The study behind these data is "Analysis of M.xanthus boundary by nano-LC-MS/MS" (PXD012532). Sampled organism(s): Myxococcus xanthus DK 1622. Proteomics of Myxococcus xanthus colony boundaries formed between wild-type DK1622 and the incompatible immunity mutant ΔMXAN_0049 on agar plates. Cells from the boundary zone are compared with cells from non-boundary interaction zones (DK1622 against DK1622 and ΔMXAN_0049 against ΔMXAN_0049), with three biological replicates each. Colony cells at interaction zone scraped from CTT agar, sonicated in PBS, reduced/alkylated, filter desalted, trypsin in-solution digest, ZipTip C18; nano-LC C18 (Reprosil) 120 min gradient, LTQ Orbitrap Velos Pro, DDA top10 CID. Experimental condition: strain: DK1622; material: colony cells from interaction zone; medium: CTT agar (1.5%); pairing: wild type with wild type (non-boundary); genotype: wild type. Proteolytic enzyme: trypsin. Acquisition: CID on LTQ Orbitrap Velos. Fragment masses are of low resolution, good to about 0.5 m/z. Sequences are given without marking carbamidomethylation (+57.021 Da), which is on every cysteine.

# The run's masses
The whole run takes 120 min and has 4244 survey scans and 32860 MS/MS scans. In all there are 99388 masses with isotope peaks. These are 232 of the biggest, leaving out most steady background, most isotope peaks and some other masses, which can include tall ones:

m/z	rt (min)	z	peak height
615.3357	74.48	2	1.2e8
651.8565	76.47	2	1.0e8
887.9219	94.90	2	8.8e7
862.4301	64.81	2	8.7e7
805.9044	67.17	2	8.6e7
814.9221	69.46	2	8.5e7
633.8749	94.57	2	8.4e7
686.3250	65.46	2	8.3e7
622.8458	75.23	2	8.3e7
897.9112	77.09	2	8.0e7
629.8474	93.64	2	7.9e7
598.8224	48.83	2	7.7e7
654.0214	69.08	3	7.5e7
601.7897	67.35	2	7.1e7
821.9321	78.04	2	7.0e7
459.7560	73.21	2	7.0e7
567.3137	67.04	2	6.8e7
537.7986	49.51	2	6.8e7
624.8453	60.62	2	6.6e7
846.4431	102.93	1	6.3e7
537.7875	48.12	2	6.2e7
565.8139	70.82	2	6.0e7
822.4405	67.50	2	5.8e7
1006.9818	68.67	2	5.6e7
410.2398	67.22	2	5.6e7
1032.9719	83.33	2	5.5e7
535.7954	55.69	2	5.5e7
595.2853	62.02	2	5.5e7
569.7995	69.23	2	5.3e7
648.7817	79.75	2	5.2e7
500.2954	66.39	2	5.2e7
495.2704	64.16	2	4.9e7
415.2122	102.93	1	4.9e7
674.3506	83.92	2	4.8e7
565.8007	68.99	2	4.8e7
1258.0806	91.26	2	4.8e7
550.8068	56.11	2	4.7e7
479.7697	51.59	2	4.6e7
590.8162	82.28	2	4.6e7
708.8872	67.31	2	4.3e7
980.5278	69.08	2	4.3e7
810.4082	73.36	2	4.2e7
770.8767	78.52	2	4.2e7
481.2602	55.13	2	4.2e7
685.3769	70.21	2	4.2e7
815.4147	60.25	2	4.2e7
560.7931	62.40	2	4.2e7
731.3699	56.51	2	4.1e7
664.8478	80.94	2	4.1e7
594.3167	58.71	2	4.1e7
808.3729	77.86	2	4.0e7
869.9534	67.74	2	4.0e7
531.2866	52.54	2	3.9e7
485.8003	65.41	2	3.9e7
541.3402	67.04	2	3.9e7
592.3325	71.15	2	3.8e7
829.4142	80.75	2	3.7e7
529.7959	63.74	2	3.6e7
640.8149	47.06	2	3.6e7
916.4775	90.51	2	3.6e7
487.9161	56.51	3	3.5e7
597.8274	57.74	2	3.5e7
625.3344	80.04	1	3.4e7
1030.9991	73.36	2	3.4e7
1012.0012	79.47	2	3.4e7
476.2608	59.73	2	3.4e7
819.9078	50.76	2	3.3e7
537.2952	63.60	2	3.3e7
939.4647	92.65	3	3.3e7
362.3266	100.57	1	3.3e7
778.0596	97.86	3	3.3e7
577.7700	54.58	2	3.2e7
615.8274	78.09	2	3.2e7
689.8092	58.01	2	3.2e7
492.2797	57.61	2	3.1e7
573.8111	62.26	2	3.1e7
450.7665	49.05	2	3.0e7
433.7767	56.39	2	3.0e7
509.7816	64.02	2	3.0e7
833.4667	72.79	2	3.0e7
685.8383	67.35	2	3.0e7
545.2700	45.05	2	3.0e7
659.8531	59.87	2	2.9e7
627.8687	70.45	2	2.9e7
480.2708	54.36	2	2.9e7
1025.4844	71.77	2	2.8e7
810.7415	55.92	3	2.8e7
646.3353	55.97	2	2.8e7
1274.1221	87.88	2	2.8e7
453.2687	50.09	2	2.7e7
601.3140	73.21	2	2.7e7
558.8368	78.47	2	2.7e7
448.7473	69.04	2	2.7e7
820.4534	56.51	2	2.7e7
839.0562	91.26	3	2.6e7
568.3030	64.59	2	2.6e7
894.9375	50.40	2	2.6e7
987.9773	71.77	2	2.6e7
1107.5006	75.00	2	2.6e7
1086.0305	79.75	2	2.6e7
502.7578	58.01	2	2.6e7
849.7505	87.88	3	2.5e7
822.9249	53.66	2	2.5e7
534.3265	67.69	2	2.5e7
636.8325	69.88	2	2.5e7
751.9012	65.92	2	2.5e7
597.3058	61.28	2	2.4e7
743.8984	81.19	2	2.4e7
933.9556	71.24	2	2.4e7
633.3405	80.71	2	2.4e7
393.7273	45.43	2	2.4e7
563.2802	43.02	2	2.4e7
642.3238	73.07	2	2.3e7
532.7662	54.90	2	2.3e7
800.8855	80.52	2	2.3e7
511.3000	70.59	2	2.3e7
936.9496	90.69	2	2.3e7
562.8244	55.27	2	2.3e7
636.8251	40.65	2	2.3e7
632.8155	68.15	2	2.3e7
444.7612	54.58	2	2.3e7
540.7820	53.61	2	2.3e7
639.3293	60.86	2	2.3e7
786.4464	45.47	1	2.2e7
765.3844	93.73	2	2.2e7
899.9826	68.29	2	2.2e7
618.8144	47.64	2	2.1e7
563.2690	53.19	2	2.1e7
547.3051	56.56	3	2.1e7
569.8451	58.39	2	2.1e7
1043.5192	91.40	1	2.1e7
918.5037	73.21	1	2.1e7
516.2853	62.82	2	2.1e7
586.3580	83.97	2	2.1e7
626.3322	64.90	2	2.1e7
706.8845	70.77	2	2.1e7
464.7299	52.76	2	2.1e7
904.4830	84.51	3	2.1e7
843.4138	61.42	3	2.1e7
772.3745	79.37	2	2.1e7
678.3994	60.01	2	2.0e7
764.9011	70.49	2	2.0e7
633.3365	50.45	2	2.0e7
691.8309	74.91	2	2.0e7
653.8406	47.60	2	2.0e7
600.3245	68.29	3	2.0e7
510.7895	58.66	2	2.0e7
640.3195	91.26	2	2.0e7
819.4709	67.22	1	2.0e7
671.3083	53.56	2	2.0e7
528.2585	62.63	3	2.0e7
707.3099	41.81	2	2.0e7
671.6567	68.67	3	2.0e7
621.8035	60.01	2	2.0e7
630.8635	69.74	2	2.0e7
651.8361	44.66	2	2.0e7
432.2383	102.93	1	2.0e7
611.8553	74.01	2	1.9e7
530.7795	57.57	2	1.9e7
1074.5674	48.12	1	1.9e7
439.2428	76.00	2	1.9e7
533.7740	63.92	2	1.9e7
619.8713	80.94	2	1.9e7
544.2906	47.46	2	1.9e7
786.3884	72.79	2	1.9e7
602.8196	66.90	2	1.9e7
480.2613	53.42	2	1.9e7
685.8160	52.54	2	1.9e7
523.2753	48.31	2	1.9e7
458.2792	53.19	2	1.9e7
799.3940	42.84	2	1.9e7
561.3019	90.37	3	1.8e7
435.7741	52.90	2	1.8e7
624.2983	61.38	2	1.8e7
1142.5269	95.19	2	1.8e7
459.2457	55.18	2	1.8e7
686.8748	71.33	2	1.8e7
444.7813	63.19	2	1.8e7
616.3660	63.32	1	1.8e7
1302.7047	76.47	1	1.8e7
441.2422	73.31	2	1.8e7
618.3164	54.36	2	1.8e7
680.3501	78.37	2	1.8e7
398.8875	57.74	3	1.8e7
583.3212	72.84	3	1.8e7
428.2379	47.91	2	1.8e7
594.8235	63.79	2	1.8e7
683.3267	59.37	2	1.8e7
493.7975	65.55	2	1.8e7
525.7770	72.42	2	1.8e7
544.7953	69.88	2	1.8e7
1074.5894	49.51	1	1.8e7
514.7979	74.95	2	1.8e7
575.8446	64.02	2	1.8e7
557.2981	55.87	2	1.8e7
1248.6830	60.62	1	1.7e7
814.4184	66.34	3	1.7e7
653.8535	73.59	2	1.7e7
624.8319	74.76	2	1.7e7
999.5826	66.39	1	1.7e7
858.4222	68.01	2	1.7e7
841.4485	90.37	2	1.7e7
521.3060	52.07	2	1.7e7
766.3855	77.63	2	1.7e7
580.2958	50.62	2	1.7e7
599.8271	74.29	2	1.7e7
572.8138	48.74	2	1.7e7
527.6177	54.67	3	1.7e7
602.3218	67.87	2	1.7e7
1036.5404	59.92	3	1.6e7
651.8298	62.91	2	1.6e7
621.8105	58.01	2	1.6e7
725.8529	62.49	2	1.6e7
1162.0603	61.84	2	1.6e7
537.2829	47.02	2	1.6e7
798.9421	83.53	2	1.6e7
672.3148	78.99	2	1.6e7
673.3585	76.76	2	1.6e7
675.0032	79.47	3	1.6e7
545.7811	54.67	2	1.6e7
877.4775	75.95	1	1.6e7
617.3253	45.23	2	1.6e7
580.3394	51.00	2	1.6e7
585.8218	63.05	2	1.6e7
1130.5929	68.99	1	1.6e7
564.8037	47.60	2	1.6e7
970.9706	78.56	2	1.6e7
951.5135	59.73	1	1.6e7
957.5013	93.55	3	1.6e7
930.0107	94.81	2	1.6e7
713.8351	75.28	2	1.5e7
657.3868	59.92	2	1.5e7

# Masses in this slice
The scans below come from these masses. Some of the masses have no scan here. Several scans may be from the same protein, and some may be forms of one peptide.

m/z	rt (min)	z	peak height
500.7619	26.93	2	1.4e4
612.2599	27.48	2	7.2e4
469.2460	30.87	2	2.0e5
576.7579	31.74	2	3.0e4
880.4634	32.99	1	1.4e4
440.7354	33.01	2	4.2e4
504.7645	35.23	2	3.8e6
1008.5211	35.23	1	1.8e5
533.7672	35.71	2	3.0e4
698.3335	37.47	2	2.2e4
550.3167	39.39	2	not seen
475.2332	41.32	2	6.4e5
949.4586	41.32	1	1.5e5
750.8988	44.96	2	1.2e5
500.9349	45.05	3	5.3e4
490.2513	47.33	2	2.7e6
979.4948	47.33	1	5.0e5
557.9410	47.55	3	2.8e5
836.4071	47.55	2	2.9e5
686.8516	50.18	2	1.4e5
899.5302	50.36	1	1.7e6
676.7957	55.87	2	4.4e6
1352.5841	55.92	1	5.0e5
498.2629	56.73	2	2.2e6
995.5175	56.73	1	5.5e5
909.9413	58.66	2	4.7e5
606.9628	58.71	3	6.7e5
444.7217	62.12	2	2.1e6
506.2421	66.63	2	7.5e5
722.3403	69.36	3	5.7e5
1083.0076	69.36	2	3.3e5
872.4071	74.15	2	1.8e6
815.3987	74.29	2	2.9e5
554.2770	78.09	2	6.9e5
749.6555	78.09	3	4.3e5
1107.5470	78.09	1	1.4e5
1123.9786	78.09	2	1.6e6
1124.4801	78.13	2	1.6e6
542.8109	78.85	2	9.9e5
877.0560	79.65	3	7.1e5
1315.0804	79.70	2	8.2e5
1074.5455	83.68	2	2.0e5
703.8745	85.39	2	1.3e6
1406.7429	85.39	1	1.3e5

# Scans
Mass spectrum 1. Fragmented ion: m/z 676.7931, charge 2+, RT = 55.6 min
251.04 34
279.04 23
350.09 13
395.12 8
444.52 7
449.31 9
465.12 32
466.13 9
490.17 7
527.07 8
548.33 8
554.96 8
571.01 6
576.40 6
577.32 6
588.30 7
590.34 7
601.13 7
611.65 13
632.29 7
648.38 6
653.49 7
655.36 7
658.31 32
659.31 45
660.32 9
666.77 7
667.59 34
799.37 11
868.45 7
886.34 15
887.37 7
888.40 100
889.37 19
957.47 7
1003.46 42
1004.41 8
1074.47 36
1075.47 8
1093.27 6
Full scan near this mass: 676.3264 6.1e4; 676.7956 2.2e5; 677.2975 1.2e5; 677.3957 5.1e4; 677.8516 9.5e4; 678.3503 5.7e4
Top hit: DYADPDSVDDIK [0.90]
Marked peaks:
- y4, 490.17
- y8, 888.40
- y9, 1003.46
- y10, 1074.47
- b2, 279.04
- b3, 350.09
- b4, 465.12
- b10, 1093.27
- a2, 251.04
- y6-NH3 or b6-H2O, 659.31
- p-H2O++, 667.59
- b4 isotope, 466.13
- y8 isotope, 889.37
- y9 isotope, 1004.41
- y10 isotope, 1075.47

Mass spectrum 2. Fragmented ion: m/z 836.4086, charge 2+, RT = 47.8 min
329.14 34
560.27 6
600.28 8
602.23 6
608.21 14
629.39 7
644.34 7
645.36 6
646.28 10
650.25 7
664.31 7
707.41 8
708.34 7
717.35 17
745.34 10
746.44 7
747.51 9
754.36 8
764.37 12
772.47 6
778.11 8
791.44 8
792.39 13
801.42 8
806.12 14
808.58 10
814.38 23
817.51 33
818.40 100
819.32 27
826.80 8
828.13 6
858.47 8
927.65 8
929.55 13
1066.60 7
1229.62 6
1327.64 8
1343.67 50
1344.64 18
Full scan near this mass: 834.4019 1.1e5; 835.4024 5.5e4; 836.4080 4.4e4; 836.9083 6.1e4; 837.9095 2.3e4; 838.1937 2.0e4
Top hit: LYNTNHALTAEDPGR [0.90]
Marked peaks:
- y3, 329.14
- y6, 644.34
- y7, 745.34
- y8, 858.47
- y9, 929.55
- y10, 1066.60
- b7, 814.38
- b8, 927.65
- b12, 1343.67
- b12 isotope, 1344.64

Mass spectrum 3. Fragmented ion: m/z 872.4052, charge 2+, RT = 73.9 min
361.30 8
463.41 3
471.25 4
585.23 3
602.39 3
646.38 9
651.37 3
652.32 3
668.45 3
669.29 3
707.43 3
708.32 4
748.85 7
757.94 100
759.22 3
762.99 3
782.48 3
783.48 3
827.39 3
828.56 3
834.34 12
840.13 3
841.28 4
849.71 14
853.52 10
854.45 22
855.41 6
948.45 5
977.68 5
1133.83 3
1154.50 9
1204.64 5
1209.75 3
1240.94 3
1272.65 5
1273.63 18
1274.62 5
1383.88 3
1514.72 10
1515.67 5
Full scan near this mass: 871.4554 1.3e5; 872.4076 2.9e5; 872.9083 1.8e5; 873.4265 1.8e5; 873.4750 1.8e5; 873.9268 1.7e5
Top hit: TQPGSPDLNPNFDWR [0.80]
Marked peaks:
- y2, 361.30
- y6, 834.34
- y7, 948.45
- y10, 1273.63
- y13, 1514.72
- y13++, 757.94
- b5, 471.25
- y13-H2O++, 748.85
- y10 isotope, 1274.62
- y13 isotope, 1515.67

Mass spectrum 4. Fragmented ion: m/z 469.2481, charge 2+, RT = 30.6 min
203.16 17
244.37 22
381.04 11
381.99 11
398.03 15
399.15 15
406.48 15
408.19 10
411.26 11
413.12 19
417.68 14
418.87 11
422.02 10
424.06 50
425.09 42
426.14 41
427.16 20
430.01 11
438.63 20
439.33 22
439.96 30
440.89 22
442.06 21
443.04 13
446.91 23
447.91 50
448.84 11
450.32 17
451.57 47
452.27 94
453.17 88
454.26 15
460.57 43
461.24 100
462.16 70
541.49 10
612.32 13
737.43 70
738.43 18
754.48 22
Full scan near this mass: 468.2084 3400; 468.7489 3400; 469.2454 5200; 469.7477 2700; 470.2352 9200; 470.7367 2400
Top hit: LAAAAQAGHAG [0.35] / TTAHPPASR [0.25]
More than one peptide fits the precursor and some of the fragments.
Marked peaks, assuming the first:
- p-H2O++, 460.57

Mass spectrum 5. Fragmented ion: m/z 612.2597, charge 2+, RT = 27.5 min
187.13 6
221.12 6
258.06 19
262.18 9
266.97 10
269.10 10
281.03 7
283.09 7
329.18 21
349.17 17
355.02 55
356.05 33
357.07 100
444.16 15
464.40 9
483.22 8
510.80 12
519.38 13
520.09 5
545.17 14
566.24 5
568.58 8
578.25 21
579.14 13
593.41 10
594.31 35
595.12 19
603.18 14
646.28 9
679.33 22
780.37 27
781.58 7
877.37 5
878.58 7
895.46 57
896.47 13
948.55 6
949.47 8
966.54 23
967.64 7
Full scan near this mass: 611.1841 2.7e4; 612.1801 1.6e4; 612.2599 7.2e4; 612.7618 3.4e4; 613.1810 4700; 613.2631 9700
Top hit: DAAADTTNSDSR [0.99]
Marked peaks:
- y2, 262.18
- y4, 464.40
- y5, 578.25
- y6, 679.33
- y7, 780.37
- y8, 895.46
- y9, 966.54
- y10++, 519.38
- b2, 187.13
- b3, 258.06
- b4, 329.18
- b5, 444.16
- b6, 545.17
- b7, 646.28
- y8-H2O, 877.37
- y9-H2O, 948.55
- y9-NH3, 949.47
- p-H2O++, 603.18
- y8 isotope, 896.47
- y9 isotope, 967.64

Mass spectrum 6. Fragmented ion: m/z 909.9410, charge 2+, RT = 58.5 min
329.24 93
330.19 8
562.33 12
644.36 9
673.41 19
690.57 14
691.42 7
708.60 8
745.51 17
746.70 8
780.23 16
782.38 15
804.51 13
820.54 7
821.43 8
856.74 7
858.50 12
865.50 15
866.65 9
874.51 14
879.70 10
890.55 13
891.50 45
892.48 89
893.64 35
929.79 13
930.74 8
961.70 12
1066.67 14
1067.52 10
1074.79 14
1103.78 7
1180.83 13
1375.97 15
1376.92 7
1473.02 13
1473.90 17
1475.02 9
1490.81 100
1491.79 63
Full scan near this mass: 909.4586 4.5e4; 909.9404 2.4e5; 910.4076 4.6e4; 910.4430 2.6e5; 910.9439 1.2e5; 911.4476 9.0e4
Against scan 2, the neutral mass is about 147.06 Da heavier. Recurring here: scan 2's y3, y6, y7, y8, y9 and y10. Moved by the same mass: that scan's b7 to 961.70 (b8 here), b8 to 1074.79 (b9 here), b12 to 1490.81 (b13 here).
Top hit: FLYNTNHALTAEDPGR [0.99]
Marked peaks:
- y3, 329.24
- y6, 644.36
- y7, 745.51
- y8, 858.50
- y9, 929.79
- y10, 1066.67
- y11, 1180.83
- y14++, 780.23
- b7, 890.55
- b8, 961.70
- b9, 1074.79
- b12, 1375.97
- b13, 1490.81
- b13-H2O, 1473.02
- b13-NH3, 1473.90
- y7 isotope, 746.70
- y9 isotope, 930.74
- y10 isotope, 1067.52
- b12 isotope, 1376.92
- b13-NH3 isotope, 1475.02
- b13 isotope, 1491.79

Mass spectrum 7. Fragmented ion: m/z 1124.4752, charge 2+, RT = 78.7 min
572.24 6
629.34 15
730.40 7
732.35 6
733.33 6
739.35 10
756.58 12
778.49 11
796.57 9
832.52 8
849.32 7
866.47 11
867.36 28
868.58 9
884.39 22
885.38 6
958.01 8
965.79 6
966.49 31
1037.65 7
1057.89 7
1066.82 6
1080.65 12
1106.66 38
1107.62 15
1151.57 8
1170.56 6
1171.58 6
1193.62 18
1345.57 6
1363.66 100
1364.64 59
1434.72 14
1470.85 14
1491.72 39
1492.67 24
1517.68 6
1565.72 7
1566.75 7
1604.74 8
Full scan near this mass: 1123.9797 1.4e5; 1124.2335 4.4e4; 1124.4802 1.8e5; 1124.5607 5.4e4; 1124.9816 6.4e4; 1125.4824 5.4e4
Top hit: DSNPDNLGAPDNCFTGPWNR with an M+1 precursor [0.75] / DSNPDN[+0.9840]LGAPDNCFTGPWNR [0.10]
Marked peaks, assuming the first:
- y4, 572.24
- y5, 629.34
- y6, 730.40
- y8, 1037.65
- y9, 1151.57
- y11, 1363.66
- y12, 1434.72
- y13, 1491.72
- y14, 1604.74
- y19++, 1066.82
- b9, 884.39
- b14, 1517.68
- y11-H2O, 1345.57
- b7-NH3, 739.35
- b9-H2O, 866.47
- b9-NH3, 867.36
- b12-NH3, 1193.62
- b9 isotope, 885.38
- y11 isotope, 1364.64
- y13 isotope, 1492.67

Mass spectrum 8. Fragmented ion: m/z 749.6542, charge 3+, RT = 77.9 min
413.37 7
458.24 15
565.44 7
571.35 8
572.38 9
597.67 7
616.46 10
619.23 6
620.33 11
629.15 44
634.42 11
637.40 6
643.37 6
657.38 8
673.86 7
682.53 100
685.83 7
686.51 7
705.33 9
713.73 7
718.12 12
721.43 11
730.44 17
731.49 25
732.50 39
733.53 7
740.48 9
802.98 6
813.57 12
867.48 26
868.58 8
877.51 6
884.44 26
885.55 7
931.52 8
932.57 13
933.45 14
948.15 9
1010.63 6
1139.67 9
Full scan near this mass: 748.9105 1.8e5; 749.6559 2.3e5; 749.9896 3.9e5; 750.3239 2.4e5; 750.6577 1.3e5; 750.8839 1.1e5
Top hit: DSNPDNLGAPDNCFTGPWNR [0.90]
Marked peaks:
- y4, 572.38
- y6, 730.44
- y7, 877.51
- y11++, 682.53
- y12++, 718.12
- y14++, 802.98
- b6, 643.37
- b9, 884.44
- b13++, 685.83
- y3-NH3, 458.24
- b9-NH3, 867.48
- b9-NH3 isotope, 868.58
- b9 isotope, 885.55

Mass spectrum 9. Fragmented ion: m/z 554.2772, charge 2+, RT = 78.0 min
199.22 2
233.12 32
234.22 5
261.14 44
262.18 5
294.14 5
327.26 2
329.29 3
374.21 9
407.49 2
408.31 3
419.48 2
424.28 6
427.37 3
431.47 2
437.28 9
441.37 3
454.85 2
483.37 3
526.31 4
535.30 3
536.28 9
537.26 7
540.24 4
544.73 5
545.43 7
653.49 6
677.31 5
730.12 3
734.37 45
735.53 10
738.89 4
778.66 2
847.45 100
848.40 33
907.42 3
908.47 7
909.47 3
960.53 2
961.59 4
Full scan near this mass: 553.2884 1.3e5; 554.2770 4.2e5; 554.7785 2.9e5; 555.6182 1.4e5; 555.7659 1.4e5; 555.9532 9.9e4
Top hit: FLLGDNWDK [0.99]
Marked peaks:
- y2, 262.18
- y5, 677.31
- y6, 734.37
- y7, 847.45
- y7++, 424.28
- y8, 960.53
- b2, 261.14
- b3, 374.21
- b8, 961.59
- a2, 233.12
- y6 isotope, 735.53
- y7 isotope, 848.40

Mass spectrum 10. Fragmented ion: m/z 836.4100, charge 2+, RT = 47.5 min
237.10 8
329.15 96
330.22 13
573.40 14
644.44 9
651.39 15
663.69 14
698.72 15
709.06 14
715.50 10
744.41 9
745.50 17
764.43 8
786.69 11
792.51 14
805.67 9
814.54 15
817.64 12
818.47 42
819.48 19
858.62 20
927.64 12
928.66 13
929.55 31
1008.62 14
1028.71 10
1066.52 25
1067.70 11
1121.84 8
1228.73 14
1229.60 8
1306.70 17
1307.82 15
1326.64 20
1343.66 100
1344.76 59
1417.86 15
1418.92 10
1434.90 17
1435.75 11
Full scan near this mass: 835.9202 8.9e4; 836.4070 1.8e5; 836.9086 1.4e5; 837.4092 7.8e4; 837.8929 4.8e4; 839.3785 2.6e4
The same precursor as scan 2 and at about the same time. Shared peaks include scan 2's b8, b12, y3, y6, y7, y8, y9 and y10.
Top hit: LYNTNHALTAEDPGR [0.99]
Marked peaks:
- y3, 329.15
- y5, 573.40
- y6, 644.44
- y7, 745.50
- y8, 858.62
- y9, 929.55
- y10, 1066.52
- y13++, 698.72
- b7, 814.54
- b8, 927.64
- b9, 1028.71
- b11, 1228.73
- b12, 1343.66
- b12-NH3, 1326.64
- a6, 715.50
- y10 isotope, 1067.70
- b11 isotope, 1229.60
- b12 isotope, 1344.76

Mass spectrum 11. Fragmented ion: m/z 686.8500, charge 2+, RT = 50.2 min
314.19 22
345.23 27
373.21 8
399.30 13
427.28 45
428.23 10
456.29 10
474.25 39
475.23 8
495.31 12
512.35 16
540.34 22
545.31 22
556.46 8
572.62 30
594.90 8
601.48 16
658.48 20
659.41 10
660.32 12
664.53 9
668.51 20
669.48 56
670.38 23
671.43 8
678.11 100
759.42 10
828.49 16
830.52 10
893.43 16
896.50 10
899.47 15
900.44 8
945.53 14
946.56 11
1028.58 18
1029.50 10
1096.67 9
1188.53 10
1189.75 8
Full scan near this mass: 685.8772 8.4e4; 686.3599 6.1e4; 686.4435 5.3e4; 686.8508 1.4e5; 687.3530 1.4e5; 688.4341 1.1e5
Top hit: ALDQDATLAEPTK [0.99]
Marked peaks:
- y3, 345.23
- y4, 474.25
- y5, 545.31
- y6, 658.48
- y7, 759.42
- y8, 830.52
- y9, 945.53
- y11, 1188.53
- y11++, 594.90
- b4, 428.23
- b8, 828.49
- b9, 899.47
- b10, 1028.58
- y4-H2O, 456.29
- p-H2O++, 678.11
- y4 isotope, 475.23
- y6 isotope, 659.41
- b9 isotope, 900.44
- b10 isotope, 1029.50

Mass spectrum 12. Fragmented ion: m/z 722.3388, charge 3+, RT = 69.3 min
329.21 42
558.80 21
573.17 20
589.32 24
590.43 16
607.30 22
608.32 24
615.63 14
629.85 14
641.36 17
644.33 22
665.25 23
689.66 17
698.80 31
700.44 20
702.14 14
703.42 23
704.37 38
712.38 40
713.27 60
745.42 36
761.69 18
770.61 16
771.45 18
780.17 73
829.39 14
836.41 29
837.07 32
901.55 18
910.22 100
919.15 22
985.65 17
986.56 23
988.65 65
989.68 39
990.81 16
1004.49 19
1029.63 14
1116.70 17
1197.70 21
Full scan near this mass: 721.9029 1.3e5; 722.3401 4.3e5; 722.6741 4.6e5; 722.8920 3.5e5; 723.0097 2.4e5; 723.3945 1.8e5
Relative to scan 6, this peptide measures about 346.13 Da heavier. The peaks in common include that scan's y3, y6, y7 and y14++.
Top hit: ASGMFLYNTNHALTAEDPGR [0.99]
Marked peaks:
- y3, 329.21
- y5, 573.17
- y6, 644.33
- y7, 745.42
- y12++, 641.36
- y14++, 780.17
- y15++, 836.41
- y16++, 910.22
- b6, 607.30
- b14++, 761.69
- b17++, 919.15
- b6-H2O, 589.32
- y13++ or y19+++, 698.80

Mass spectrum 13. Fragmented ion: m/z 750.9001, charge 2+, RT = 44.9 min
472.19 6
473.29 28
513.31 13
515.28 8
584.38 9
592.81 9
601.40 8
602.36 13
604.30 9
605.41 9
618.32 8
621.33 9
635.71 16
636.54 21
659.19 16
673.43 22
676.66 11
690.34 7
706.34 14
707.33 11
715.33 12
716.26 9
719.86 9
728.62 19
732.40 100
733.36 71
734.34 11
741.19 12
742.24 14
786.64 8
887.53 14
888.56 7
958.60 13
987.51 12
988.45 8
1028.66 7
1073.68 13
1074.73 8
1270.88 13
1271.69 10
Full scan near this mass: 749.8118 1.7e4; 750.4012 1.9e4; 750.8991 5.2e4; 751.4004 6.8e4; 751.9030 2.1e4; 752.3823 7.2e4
Against scan 11, the neutral mass is about 128.10 Da heavier. Recurring here: that scan's b10. Moved by the same mass: scan 11's y3 to 473.29 (y4 here), y4 to 602.36 (y5 here), y5 to 673.43 (y6 here), y6 to 786.64 (y7 here), y7 to 887.53 (y8 here).
Top hit: ALDQDATLAEPTKK [0.99]
Marked peaks:
- y4, 473.29
- y5, 602.36
- y6, 673.43
- y7, 786.64
- y8, 887.53
- y9, 958.60
- y10, 1073.68
- y11++, 601.40
- b7, 715.33
- b10, 1028.66
- y5-H2O, 584.38
- a5, 515.28
- p-H2O++, 742.24
- y8 isotope, 888.56
- y10 isotope, 1074.73

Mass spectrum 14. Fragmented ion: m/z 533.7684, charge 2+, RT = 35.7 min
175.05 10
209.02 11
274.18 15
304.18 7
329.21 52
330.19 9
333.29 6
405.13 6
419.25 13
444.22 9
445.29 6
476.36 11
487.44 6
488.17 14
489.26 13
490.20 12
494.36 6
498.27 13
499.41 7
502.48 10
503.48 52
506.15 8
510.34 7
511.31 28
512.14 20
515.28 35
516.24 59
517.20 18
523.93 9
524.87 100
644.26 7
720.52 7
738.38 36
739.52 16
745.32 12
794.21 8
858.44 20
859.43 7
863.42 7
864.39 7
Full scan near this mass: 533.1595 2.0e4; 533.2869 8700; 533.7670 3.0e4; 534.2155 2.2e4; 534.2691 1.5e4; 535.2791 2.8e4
Against scan 2, this peptide measures about 605.28 Da lighter. Recurring here: that scan's y3, y6, y7 and y8. Moved by the same mass: that scan's b7 to 209.02 (b2 here), b12 to 738.38 (b7 here).
Top hit: HALTAEDPGR [0.99]
Marked peaks:
- y1, 175.05
- y3, 329.21
- y4, 444.22
- y6, 644.26
- y7, 745.32
- y8, 858.44
- b2, 209.02
- b5, 494.36
- b7, 738.38
- b3-H2O, 304.18
- b4-H2O, 405.13
- p-H2O++, 524.87
- b7 isotope, 739.52
- y8 isotope, 859.43

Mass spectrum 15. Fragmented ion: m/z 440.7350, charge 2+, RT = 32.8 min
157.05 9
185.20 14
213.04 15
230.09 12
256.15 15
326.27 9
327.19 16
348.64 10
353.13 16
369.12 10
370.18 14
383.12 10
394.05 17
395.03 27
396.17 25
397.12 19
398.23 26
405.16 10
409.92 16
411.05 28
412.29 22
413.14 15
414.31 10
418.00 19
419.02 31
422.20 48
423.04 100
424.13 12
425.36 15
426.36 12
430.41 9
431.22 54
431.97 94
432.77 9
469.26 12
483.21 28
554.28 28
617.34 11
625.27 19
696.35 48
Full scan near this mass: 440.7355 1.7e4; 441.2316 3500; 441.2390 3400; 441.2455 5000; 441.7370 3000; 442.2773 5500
Top hit: ALAAAAQAGH [0.99]
Marked peaks:
- y2, 213.04
- y5, 483.21
- y6, 554.28
- y7, 625.27
- y8, 696.35
- y8++, 348.64
- y9++, 405.16
- b2, 185.20
- b3, 256.15
- b4, 327.19
- b5, 398.23
- b6, 469.26
- a2, 157.05
- p-H2O++, 431.97

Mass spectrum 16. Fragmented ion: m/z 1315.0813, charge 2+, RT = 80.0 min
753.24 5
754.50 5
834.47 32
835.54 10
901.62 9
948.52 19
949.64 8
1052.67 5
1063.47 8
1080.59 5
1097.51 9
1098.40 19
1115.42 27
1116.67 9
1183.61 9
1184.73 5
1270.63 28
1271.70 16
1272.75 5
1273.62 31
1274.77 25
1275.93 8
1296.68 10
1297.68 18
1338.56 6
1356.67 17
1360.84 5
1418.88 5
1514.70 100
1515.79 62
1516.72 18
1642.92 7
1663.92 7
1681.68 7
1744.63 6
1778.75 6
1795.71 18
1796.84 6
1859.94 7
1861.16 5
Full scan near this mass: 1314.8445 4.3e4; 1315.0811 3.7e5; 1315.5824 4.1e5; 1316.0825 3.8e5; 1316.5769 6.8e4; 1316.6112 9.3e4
Top hit: DVNNDGGVDTQPGSPDLNPNFDWR [0.90]
Marked peaks:
- y6, 834.47
- y7, 948.52
- y10, 1273.62
- y11, 1360.84
- y13, 1514.70
- y14, 1642.92
- b11, 1115.42
- b14, 1356.67
- b17, 1681.68
- b18, 1795.71
- b8-H2O, 753.24
- b8-NH3, 754.50
- b11-H2O, 1097.51
- b11-NH3, 1098.40
- b14-H2O, 1338.56
- b17-H2O, 1663.92
- b18-NH3, 1778.75
- y6 isotope, 835.54
- y7 isotope, 949.64
- y10 isotope, 1274.77
- y13 isotope, 1515.79
- b18 isotope, 1796.84

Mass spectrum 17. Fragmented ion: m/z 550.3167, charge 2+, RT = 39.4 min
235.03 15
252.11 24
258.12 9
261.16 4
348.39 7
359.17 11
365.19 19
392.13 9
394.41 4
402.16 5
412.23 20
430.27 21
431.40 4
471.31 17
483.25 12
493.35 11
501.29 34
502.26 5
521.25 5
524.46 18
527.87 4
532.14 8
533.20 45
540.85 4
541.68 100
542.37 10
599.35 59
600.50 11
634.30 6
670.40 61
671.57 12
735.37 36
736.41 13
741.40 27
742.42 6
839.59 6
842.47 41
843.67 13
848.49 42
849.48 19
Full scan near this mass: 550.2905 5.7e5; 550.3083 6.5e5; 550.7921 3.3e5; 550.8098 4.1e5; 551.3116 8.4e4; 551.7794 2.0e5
Top hit: SAVTAAPAAVGGK [0.90]
Marked peaks:
- y3, 261.16
- y6++, 252.11
- y7, 599.35
- y8, 670.40
- y9, 741.40
- y10, 842.47
- y11++, 471.31
- b3, 258.12
- b4, 359.17
- b5, 430.27
- b6, 501.29
- b10, 839.59
- b5-H2O, 412.23
- b6-H2O, 483.25
- a5, 402.16
- p-H2O++, 541.68
- y7 isotope, 600.50
- y8 isotope, 671.57
- y9 isotope, 742.42

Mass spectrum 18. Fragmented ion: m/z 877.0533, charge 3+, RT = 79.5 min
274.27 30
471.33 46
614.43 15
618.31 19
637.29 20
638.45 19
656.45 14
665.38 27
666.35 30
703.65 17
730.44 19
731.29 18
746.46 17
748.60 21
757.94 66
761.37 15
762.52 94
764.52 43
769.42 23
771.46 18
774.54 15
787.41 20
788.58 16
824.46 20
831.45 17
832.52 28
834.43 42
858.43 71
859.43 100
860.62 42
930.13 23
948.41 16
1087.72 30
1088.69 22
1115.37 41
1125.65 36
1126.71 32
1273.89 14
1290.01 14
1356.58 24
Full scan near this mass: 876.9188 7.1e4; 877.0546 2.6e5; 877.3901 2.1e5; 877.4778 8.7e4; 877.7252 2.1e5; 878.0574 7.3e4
The same neutral mass as scan 16, at another charge. Shared peaks include that scan's b11, b14, y6 and y7.
Top hit: DVNNDGGVDTQPGSPDLNPNFDWR [0.60]
Marked peaks:
- y6, 834.43
- y7, 948.41
- y10++, 637.29
- y13++, 757.94
- y16++, 930.13
- b8, 771.46
- b11, 1115.37
- b14, 1356.58
- b17-H2O++, 832.52

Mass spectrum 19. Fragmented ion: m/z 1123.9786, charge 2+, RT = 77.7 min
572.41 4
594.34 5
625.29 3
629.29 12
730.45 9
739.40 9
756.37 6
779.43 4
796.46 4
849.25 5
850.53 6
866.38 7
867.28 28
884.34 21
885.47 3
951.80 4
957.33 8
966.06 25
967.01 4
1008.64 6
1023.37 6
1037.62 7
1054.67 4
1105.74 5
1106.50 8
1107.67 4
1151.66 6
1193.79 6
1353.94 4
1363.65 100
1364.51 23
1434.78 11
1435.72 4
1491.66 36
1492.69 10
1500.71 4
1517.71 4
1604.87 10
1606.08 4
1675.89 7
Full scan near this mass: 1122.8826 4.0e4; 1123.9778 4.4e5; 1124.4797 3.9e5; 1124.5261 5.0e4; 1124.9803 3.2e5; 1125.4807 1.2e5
Same neutral mass as scan 8, at another charge and at about the same time. Recurring here: scan 8's b9, y4 and y6.
Top hit: DSNPDNLGAPDNCFTGPWNR [0.99]
Marked peaks:
- y4, 572.41
- y5, 629.29
- y6, 730.45
- y8, 1037.62
- y9, 1151.66
- y11, 1363.65
- y12, 1434.78
- y13, 1491.66
- y14, 1604.87
- y17++, 966.06
- y18++, 1023.37
- b7, 756.37
- b9, 884.34
- b14, 1517.71
- b16, 1675.89
- b6-H2O, 625.29
- b7-NH3, 739.40
- b8-NH3, 796.46
- b9-H2O, 866.38
- b9-NH3, 867.28
- b14-NH3, 1500.71
- b9 isotope, 885.47
- y11 isotope, 1364.51
- y12 isotope, 1435.72
- y13 isotope, 1492.69

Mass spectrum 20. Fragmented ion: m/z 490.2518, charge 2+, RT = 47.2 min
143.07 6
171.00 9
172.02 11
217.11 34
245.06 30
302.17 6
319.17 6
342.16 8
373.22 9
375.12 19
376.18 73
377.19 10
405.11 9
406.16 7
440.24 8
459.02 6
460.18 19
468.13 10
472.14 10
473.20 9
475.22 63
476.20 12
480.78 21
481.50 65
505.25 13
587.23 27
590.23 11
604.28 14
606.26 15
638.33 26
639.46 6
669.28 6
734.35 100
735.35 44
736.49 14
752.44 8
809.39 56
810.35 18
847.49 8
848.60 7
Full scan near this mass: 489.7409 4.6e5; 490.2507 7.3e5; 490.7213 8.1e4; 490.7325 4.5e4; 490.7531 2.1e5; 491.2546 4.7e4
Top hit: GIGNYVGSGR [0.99]
Marked peaks:
- y3, 319.17
- y4, 376.18
- y5, 475.22
- y6, 638.33
- y7, 752.44
- y8, 809.39
- y8++, 405.11
- b2, 171.00
- b4, 342.16
- b5, 505.25
- b6, 604.28
- y3-NH3, 302.17
- b6-NH3, 587.23
- a2, 143.07
- p-H2O++, 481.50
- y4 isotope, 377.19
- y5 isotope, 476.20
- y6 isotope, 639.46
- y8 isotope, 810.35

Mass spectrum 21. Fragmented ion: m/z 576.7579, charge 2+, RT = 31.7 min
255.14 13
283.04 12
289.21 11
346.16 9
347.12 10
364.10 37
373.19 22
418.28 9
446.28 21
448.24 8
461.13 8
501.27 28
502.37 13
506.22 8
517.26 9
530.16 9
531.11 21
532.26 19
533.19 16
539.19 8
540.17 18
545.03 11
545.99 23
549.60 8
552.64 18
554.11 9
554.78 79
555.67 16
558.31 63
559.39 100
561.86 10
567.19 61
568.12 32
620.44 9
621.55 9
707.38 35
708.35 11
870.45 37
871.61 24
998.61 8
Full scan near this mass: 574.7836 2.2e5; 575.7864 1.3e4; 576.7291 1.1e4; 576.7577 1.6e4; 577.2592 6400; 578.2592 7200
Top hit: GPGAYSNCAQK [0.99]
Marked peaks:
- y3, 346.16
- y4, 506.22
- y5, 620.44
- y6, 707.38
- y7, 870.45
- y9, 998.61
- b5, 446.28
- y10-H2O++, 539.19
- a4, 255.14
- a5, 418.28
- y6 isotope, 708.35
- y7 isotope, 871.61

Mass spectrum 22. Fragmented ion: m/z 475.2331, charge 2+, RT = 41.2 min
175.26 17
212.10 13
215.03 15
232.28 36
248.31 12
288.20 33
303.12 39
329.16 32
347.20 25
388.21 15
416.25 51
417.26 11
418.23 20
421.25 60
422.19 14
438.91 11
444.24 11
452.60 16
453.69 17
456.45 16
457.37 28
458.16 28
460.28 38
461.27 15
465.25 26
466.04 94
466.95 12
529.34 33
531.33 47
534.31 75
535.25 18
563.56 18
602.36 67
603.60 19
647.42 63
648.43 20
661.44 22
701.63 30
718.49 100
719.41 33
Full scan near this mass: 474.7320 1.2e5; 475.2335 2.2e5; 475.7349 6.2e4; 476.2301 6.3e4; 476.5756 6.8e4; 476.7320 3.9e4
Top hit: ACAIIGCGK [0.99]
Marked peaks:
- y4, 421.25
- y5, 534.31
- y6, 647.42
- y7, 718.49
- b3, 303.12
- b4, 416.25
- b5, 529.34
- y3-NH3, 347.20
- a4, 388.21
- p-H2O++, 466.04
- b4 isotope, 417.26
- y4 isotope, 422.19
- y5 isotope, 535.25
- y6 isotope, 648.43
- y7 isotope, 719.41

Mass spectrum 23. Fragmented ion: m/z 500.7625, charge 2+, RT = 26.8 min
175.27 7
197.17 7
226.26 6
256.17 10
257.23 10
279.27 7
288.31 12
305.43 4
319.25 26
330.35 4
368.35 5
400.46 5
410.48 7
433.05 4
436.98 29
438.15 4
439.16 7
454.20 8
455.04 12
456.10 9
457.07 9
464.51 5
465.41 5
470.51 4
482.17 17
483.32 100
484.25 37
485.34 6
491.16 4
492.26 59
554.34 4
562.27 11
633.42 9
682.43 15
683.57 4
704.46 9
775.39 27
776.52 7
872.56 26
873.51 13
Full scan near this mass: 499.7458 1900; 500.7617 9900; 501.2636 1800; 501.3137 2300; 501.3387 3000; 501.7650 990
Top hit: KPAAAGADGSR [0.99]
Marked peaks:
- y1, 175.27
- y3, 319.25
- y6, 562.27
- y7, 633.42
- y8, 704.46
- y9, 775.39
- y10, 872.56
- y10++, 436.98
- b2, 226.26
- b4, 368.35
- b8, 682.43
- b3-H2O, 279.27
- b8 isotope, 683.57
- y9 isotope, 776.52
- y10 isotope, 873.51

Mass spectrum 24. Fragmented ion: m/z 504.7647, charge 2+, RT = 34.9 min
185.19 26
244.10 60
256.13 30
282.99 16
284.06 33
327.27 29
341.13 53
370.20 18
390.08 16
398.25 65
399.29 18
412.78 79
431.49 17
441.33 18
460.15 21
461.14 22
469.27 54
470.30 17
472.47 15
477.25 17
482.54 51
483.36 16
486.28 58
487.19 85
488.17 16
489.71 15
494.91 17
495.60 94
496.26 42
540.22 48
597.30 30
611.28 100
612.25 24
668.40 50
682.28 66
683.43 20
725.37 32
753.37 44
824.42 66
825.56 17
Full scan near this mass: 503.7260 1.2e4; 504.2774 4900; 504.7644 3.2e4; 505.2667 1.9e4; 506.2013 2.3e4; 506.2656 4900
Against scan 15, the neutral mass is about 128.06 Da heavier. Shared peaks include scan 15's b2, b3, b4, b5 and b6. Shifted by that mass: that scan's y2 to 341.13 (y4 here), y5 to 611.28 (y7 here), y6 to 682.28 (y8 here), y7 to 753.37 (y9 here), y8 to 824.42 (y10 here).
Top hit: ALAAAAQAGHAG [0.99]
Marked peaks:
- y3, 284.06
- y4, 341.13
- y6, 540.22
- y7, 611.28
- y8, 682.28
- y9, 753.37
- y10, 824.42
- y10++, 412.78
- b2, 185.19
- b3, 256.13
- b4, 327.27
- b5, 398.25
- b6, 469.27
- b7, 597.30
- b8, 668.40
- b9, 725.37
- a5, 370.20
- p-H2O++, 495.60
- b5 isotope, 399.29
- b6 isotope, 470.30
- y7 isotope, 612.25
- y8 isotope, 683.43
- y10 isotope, 825.56

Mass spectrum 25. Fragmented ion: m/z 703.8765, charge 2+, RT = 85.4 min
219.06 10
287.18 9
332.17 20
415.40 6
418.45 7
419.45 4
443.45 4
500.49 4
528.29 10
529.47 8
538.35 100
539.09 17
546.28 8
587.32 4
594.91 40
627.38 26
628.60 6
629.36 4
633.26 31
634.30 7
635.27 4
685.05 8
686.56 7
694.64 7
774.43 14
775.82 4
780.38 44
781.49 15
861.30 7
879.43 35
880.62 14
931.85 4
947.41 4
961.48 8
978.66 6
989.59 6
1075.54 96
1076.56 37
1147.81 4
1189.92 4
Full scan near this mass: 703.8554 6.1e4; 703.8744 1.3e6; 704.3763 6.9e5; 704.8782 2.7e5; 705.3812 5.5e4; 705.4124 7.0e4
Top hit: FALPVVFSQNER [0.99]
Marked peaks:
- y4, 546.28
- y5, 633.26
- y6, 780.38
- y7, 879.43
- y9, 1075.54
- y9++, 538.35
- y10++, 594.91
- b2, 219.06
- b3, 332.17
- b5, 528.29
- b6, 627.38
- b7, 774.43
- b9, 989.59
- y2-NH3, 287.18
- y7-H2O, 861.30
- y8-NH3 or a9, 961.48
- y5 isotope, 634.30
- y6 isotope, 781.49
- y7 isotope, 880.62
- y9 isotope, 1076.56

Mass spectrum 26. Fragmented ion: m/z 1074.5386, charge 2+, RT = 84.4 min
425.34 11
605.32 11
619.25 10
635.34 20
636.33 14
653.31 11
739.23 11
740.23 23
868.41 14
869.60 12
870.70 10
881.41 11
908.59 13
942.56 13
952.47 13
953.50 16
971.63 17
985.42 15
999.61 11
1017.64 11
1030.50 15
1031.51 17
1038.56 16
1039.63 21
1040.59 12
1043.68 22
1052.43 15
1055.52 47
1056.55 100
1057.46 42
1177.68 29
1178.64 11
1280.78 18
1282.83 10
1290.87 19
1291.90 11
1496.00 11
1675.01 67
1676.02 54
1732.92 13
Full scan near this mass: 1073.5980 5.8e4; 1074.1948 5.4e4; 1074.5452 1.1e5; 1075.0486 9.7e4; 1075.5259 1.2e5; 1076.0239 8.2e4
Top hit: DETKPTWIVGLEYEAPTAK [0.85]
Marked peaks:
- y8, 908.59
- y11, 1177.68
- y12, 1290.87
- y13++, 739.23
- y15, 1675.01
- b8, 971.63
- b15, 1732.92
- b8-H2O, 953.50
- y11 isotope, 1178.64
- y12 isotope, 1291.90
- y15 isotope, 1676.02

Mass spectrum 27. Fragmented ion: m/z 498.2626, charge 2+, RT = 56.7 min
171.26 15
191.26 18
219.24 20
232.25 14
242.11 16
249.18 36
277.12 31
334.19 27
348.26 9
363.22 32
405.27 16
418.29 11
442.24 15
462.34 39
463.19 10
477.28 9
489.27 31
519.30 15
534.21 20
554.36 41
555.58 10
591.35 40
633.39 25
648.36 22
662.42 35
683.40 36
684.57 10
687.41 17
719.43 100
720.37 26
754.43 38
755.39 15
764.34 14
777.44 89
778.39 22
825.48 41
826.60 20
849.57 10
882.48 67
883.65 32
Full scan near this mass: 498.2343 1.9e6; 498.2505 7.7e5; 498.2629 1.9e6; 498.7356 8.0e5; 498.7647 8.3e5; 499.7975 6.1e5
Top hit: IGAAEPYFK [0.99]
Marked peaks:
- y4, 554.36
- y5, 683.40
- y6, 754.43
- y7, 825.48
- y8, 882.48
- b2, 171.26
- b3, 242.11
- b5, 442.24
- b8, 849.57
- p-H2O++, 489.27
- y5 isotope, 684.57
- y6 isotope, 755.39
- y7 isotope, 826.60
- y8 isotope, 883.65

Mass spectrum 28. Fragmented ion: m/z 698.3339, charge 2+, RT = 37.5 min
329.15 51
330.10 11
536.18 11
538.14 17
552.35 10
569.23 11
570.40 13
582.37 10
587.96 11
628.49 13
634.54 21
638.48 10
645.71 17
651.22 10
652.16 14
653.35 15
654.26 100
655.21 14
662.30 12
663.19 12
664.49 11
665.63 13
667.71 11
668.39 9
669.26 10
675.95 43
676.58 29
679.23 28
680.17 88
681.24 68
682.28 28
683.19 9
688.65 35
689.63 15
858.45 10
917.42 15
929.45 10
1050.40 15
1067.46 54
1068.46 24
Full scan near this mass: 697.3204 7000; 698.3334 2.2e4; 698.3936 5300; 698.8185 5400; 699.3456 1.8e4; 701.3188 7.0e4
Against scan 2, this peptide measures about 276.15 Da lighter. Recurring here: that scan's y3, y8 and y9. Shifted by that mass: that scan's b7 to 538.14 (b5 here), b8 to 651.22 (b6 here), b12 to 1067.46 (b10 here).
Top hit: NTNHALTAEDPGR [0.99]
Marked peaks:
- y3, 329.15
- y8, 858.45
- y9, 929.45
- b5, 538.14
- b6, 651.22
- b10, 1067.46
- b10-NH3, 1050.40
- b10 isotope, 1068.46

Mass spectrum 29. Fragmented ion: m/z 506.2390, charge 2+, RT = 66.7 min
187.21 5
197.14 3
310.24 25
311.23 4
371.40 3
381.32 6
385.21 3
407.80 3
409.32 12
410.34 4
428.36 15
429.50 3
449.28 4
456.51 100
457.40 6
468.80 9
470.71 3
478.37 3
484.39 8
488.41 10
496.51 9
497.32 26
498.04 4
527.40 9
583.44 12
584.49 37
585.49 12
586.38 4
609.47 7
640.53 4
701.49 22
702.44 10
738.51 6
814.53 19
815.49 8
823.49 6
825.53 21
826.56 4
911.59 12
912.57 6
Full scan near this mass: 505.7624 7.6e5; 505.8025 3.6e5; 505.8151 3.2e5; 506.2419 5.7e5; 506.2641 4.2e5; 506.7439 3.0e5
Top hit: DASELWYK [0.99]
Marked peaks:
- y2, 310.24
- y3, 496.51
- y4, 609.47
- y5, 738.51
- y6, 825.53
- b2, 187.21
- b6, 702.44
- y3-H2O, 478.37
- b4-H2O, 385.21
- p-H2O++, 497.32
- y6 isotope, 826.56

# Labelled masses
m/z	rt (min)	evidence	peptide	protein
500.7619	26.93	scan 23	KPAAAGADGSR	vegA
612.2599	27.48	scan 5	DAAADTTNSDSR	Porin (Q1D6H7)
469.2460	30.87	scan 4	LAAAAQAGHAG (only a guess)	vegA, if the peptide is right
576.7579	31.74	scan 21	GPGAYSNCAQK	Porin (Q1D6H7)
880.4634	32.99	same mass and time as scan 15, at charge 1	ALAAAAQAGH	vegA
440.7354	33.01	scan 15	ALAAAAQAGH	vegA
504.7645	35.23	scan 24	ALAAAAQAGHAG	vegA
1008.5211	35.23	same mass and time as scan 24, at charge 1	ALAAAAQAGHAG	vegA
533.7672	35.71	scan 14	HALTAEDPGR	Porin (Q1D6H7)
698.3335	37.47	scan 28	NTNHALTAEDPGR	Porin (Q1D6H7)
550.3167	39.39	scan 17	SAVTAAPAAVGGK	vegA
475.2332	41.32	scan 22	ACAIIGCGK	vegA
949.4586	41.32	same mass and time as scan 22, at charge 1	ACAIIGCGK	vegA
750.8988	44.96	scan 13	ALDQDATLAEPTKK	Uncharacterized protein (Q1DAU2)
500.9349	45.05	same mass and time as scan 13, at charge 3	ALDQDATLAEPTKK	Uncharacterized protein (Q1DAU2)
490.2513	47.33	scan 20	GIGNYVGSGR	Porin (Q1D6H7)
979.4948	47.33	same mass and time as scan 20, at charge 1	GIGNYVGSGR	Porin (Q1D6H7)
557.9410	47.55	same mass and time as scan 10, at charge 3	LYNTNHALTAEDPGR	Porin (Q1D6H7)
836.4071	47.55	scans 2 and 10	LYNTNHALTAEDPGR	Porin (Q1D6H7)
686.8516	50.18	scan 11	ALDQDATLAEPTK	Uncharacterized protein (Q1DAU2)
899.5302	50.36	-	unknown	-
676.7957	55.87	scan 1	DYADPDSVDDIK	vegA
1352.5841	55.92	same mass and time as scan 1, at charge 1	DYADPDSVDDIK	vegA
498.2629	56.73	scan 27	IGAAEPYFK	Porin (Q1D6H7)
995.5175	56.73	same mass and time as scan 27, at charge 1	IGAAEPYFK	Porin (Q1D6H7)
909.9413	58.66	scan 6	FLYNTNHALTAEDPGR	Porin (Q1D6H7)
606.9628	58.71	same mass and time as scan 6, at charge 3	FLYNTNHALTAEDPGR	Porin (Q1D6H7)
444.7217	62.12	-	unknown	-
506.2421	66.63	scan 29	DASELWYK	Porin (Q1D6H7)
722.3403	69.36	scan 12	ASGMFLYNTNHALTAEDPGR	Porin (Q1D6H7)
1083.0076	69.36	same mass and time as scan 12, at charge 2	ASGMFLYNTNHALTAEDPGR	Porin (Q1D6H7)
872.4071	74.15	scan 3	TQPGSPDLNPNFDWR (uncertain)	Porin (Q1D6H7), if the peptide is right
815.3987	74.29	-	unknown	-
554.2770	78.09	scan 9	FLLGDNWDK	Toluene tolerance protein (Q1CY82)
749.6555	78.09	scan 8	DSNPDNLGAPDNCFTGPWNR	Porin (Q1D6H7)
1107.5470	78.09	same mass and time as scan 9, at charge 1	FLLGDNWDK	Toluene tolerance protein (Q1CY82)
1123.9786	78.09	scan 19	DSNPDNLGAPDNCFTGPWNR	Porin (Q1D6H7)
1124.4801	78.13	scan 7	DSNPDNLGAPDNCFTGPWNR with an M+1 precursor (modification uncertain)	Porin (Q1D6H7)
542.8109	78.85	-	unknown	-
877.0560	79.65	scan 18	DVNNDGGVDTQPGSPDLNPNFDWR (uncertain)	Porin (Q1D6H7), if the peptide is right
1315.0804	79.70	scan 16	DVNNDGGVDTQPGSPDLNPNFDWR	Porin (Q1D6H7)
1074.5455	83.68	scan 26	DETKPTWIVGLEYEAPTAK	Porin (Q1D6H7)
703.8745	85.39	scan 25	FALPVVFSQNER	Porin (Q1D6H7)
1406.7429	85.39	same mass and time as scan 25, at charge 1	FALPVVFSQNER	Porin (Q1D6H7)

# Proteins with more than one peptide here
- Scans 1, 15, 17, 22, 23 and 24: 6 peptides of Vegetative protein (vegA, P07935). These scans cover residues 80-92, 97-116, 146-157 and 167-178 of its 178 residues. Scan 4 may belong here too.
- Scans 2, 5, 6, 7, 8, 10, 12, 14, 16, 19, 20, 21, 25, 26, 27, 28 and 29: 14 peptides of Porin (MXAN_3553, Q1D6H7). These scans cover residues 70-77, 99-110, 178-196, 199-210, 230-238, 247-277, 314-323 and 362-405 of its 431 residues. Scans 3 and 18 may belong here too.
- Scans 11 and 13: 2 peptides of Uncharacterized protein (MXAN_1996, Q1DAU2). These scans cover residues 81-94 of its 251 residues.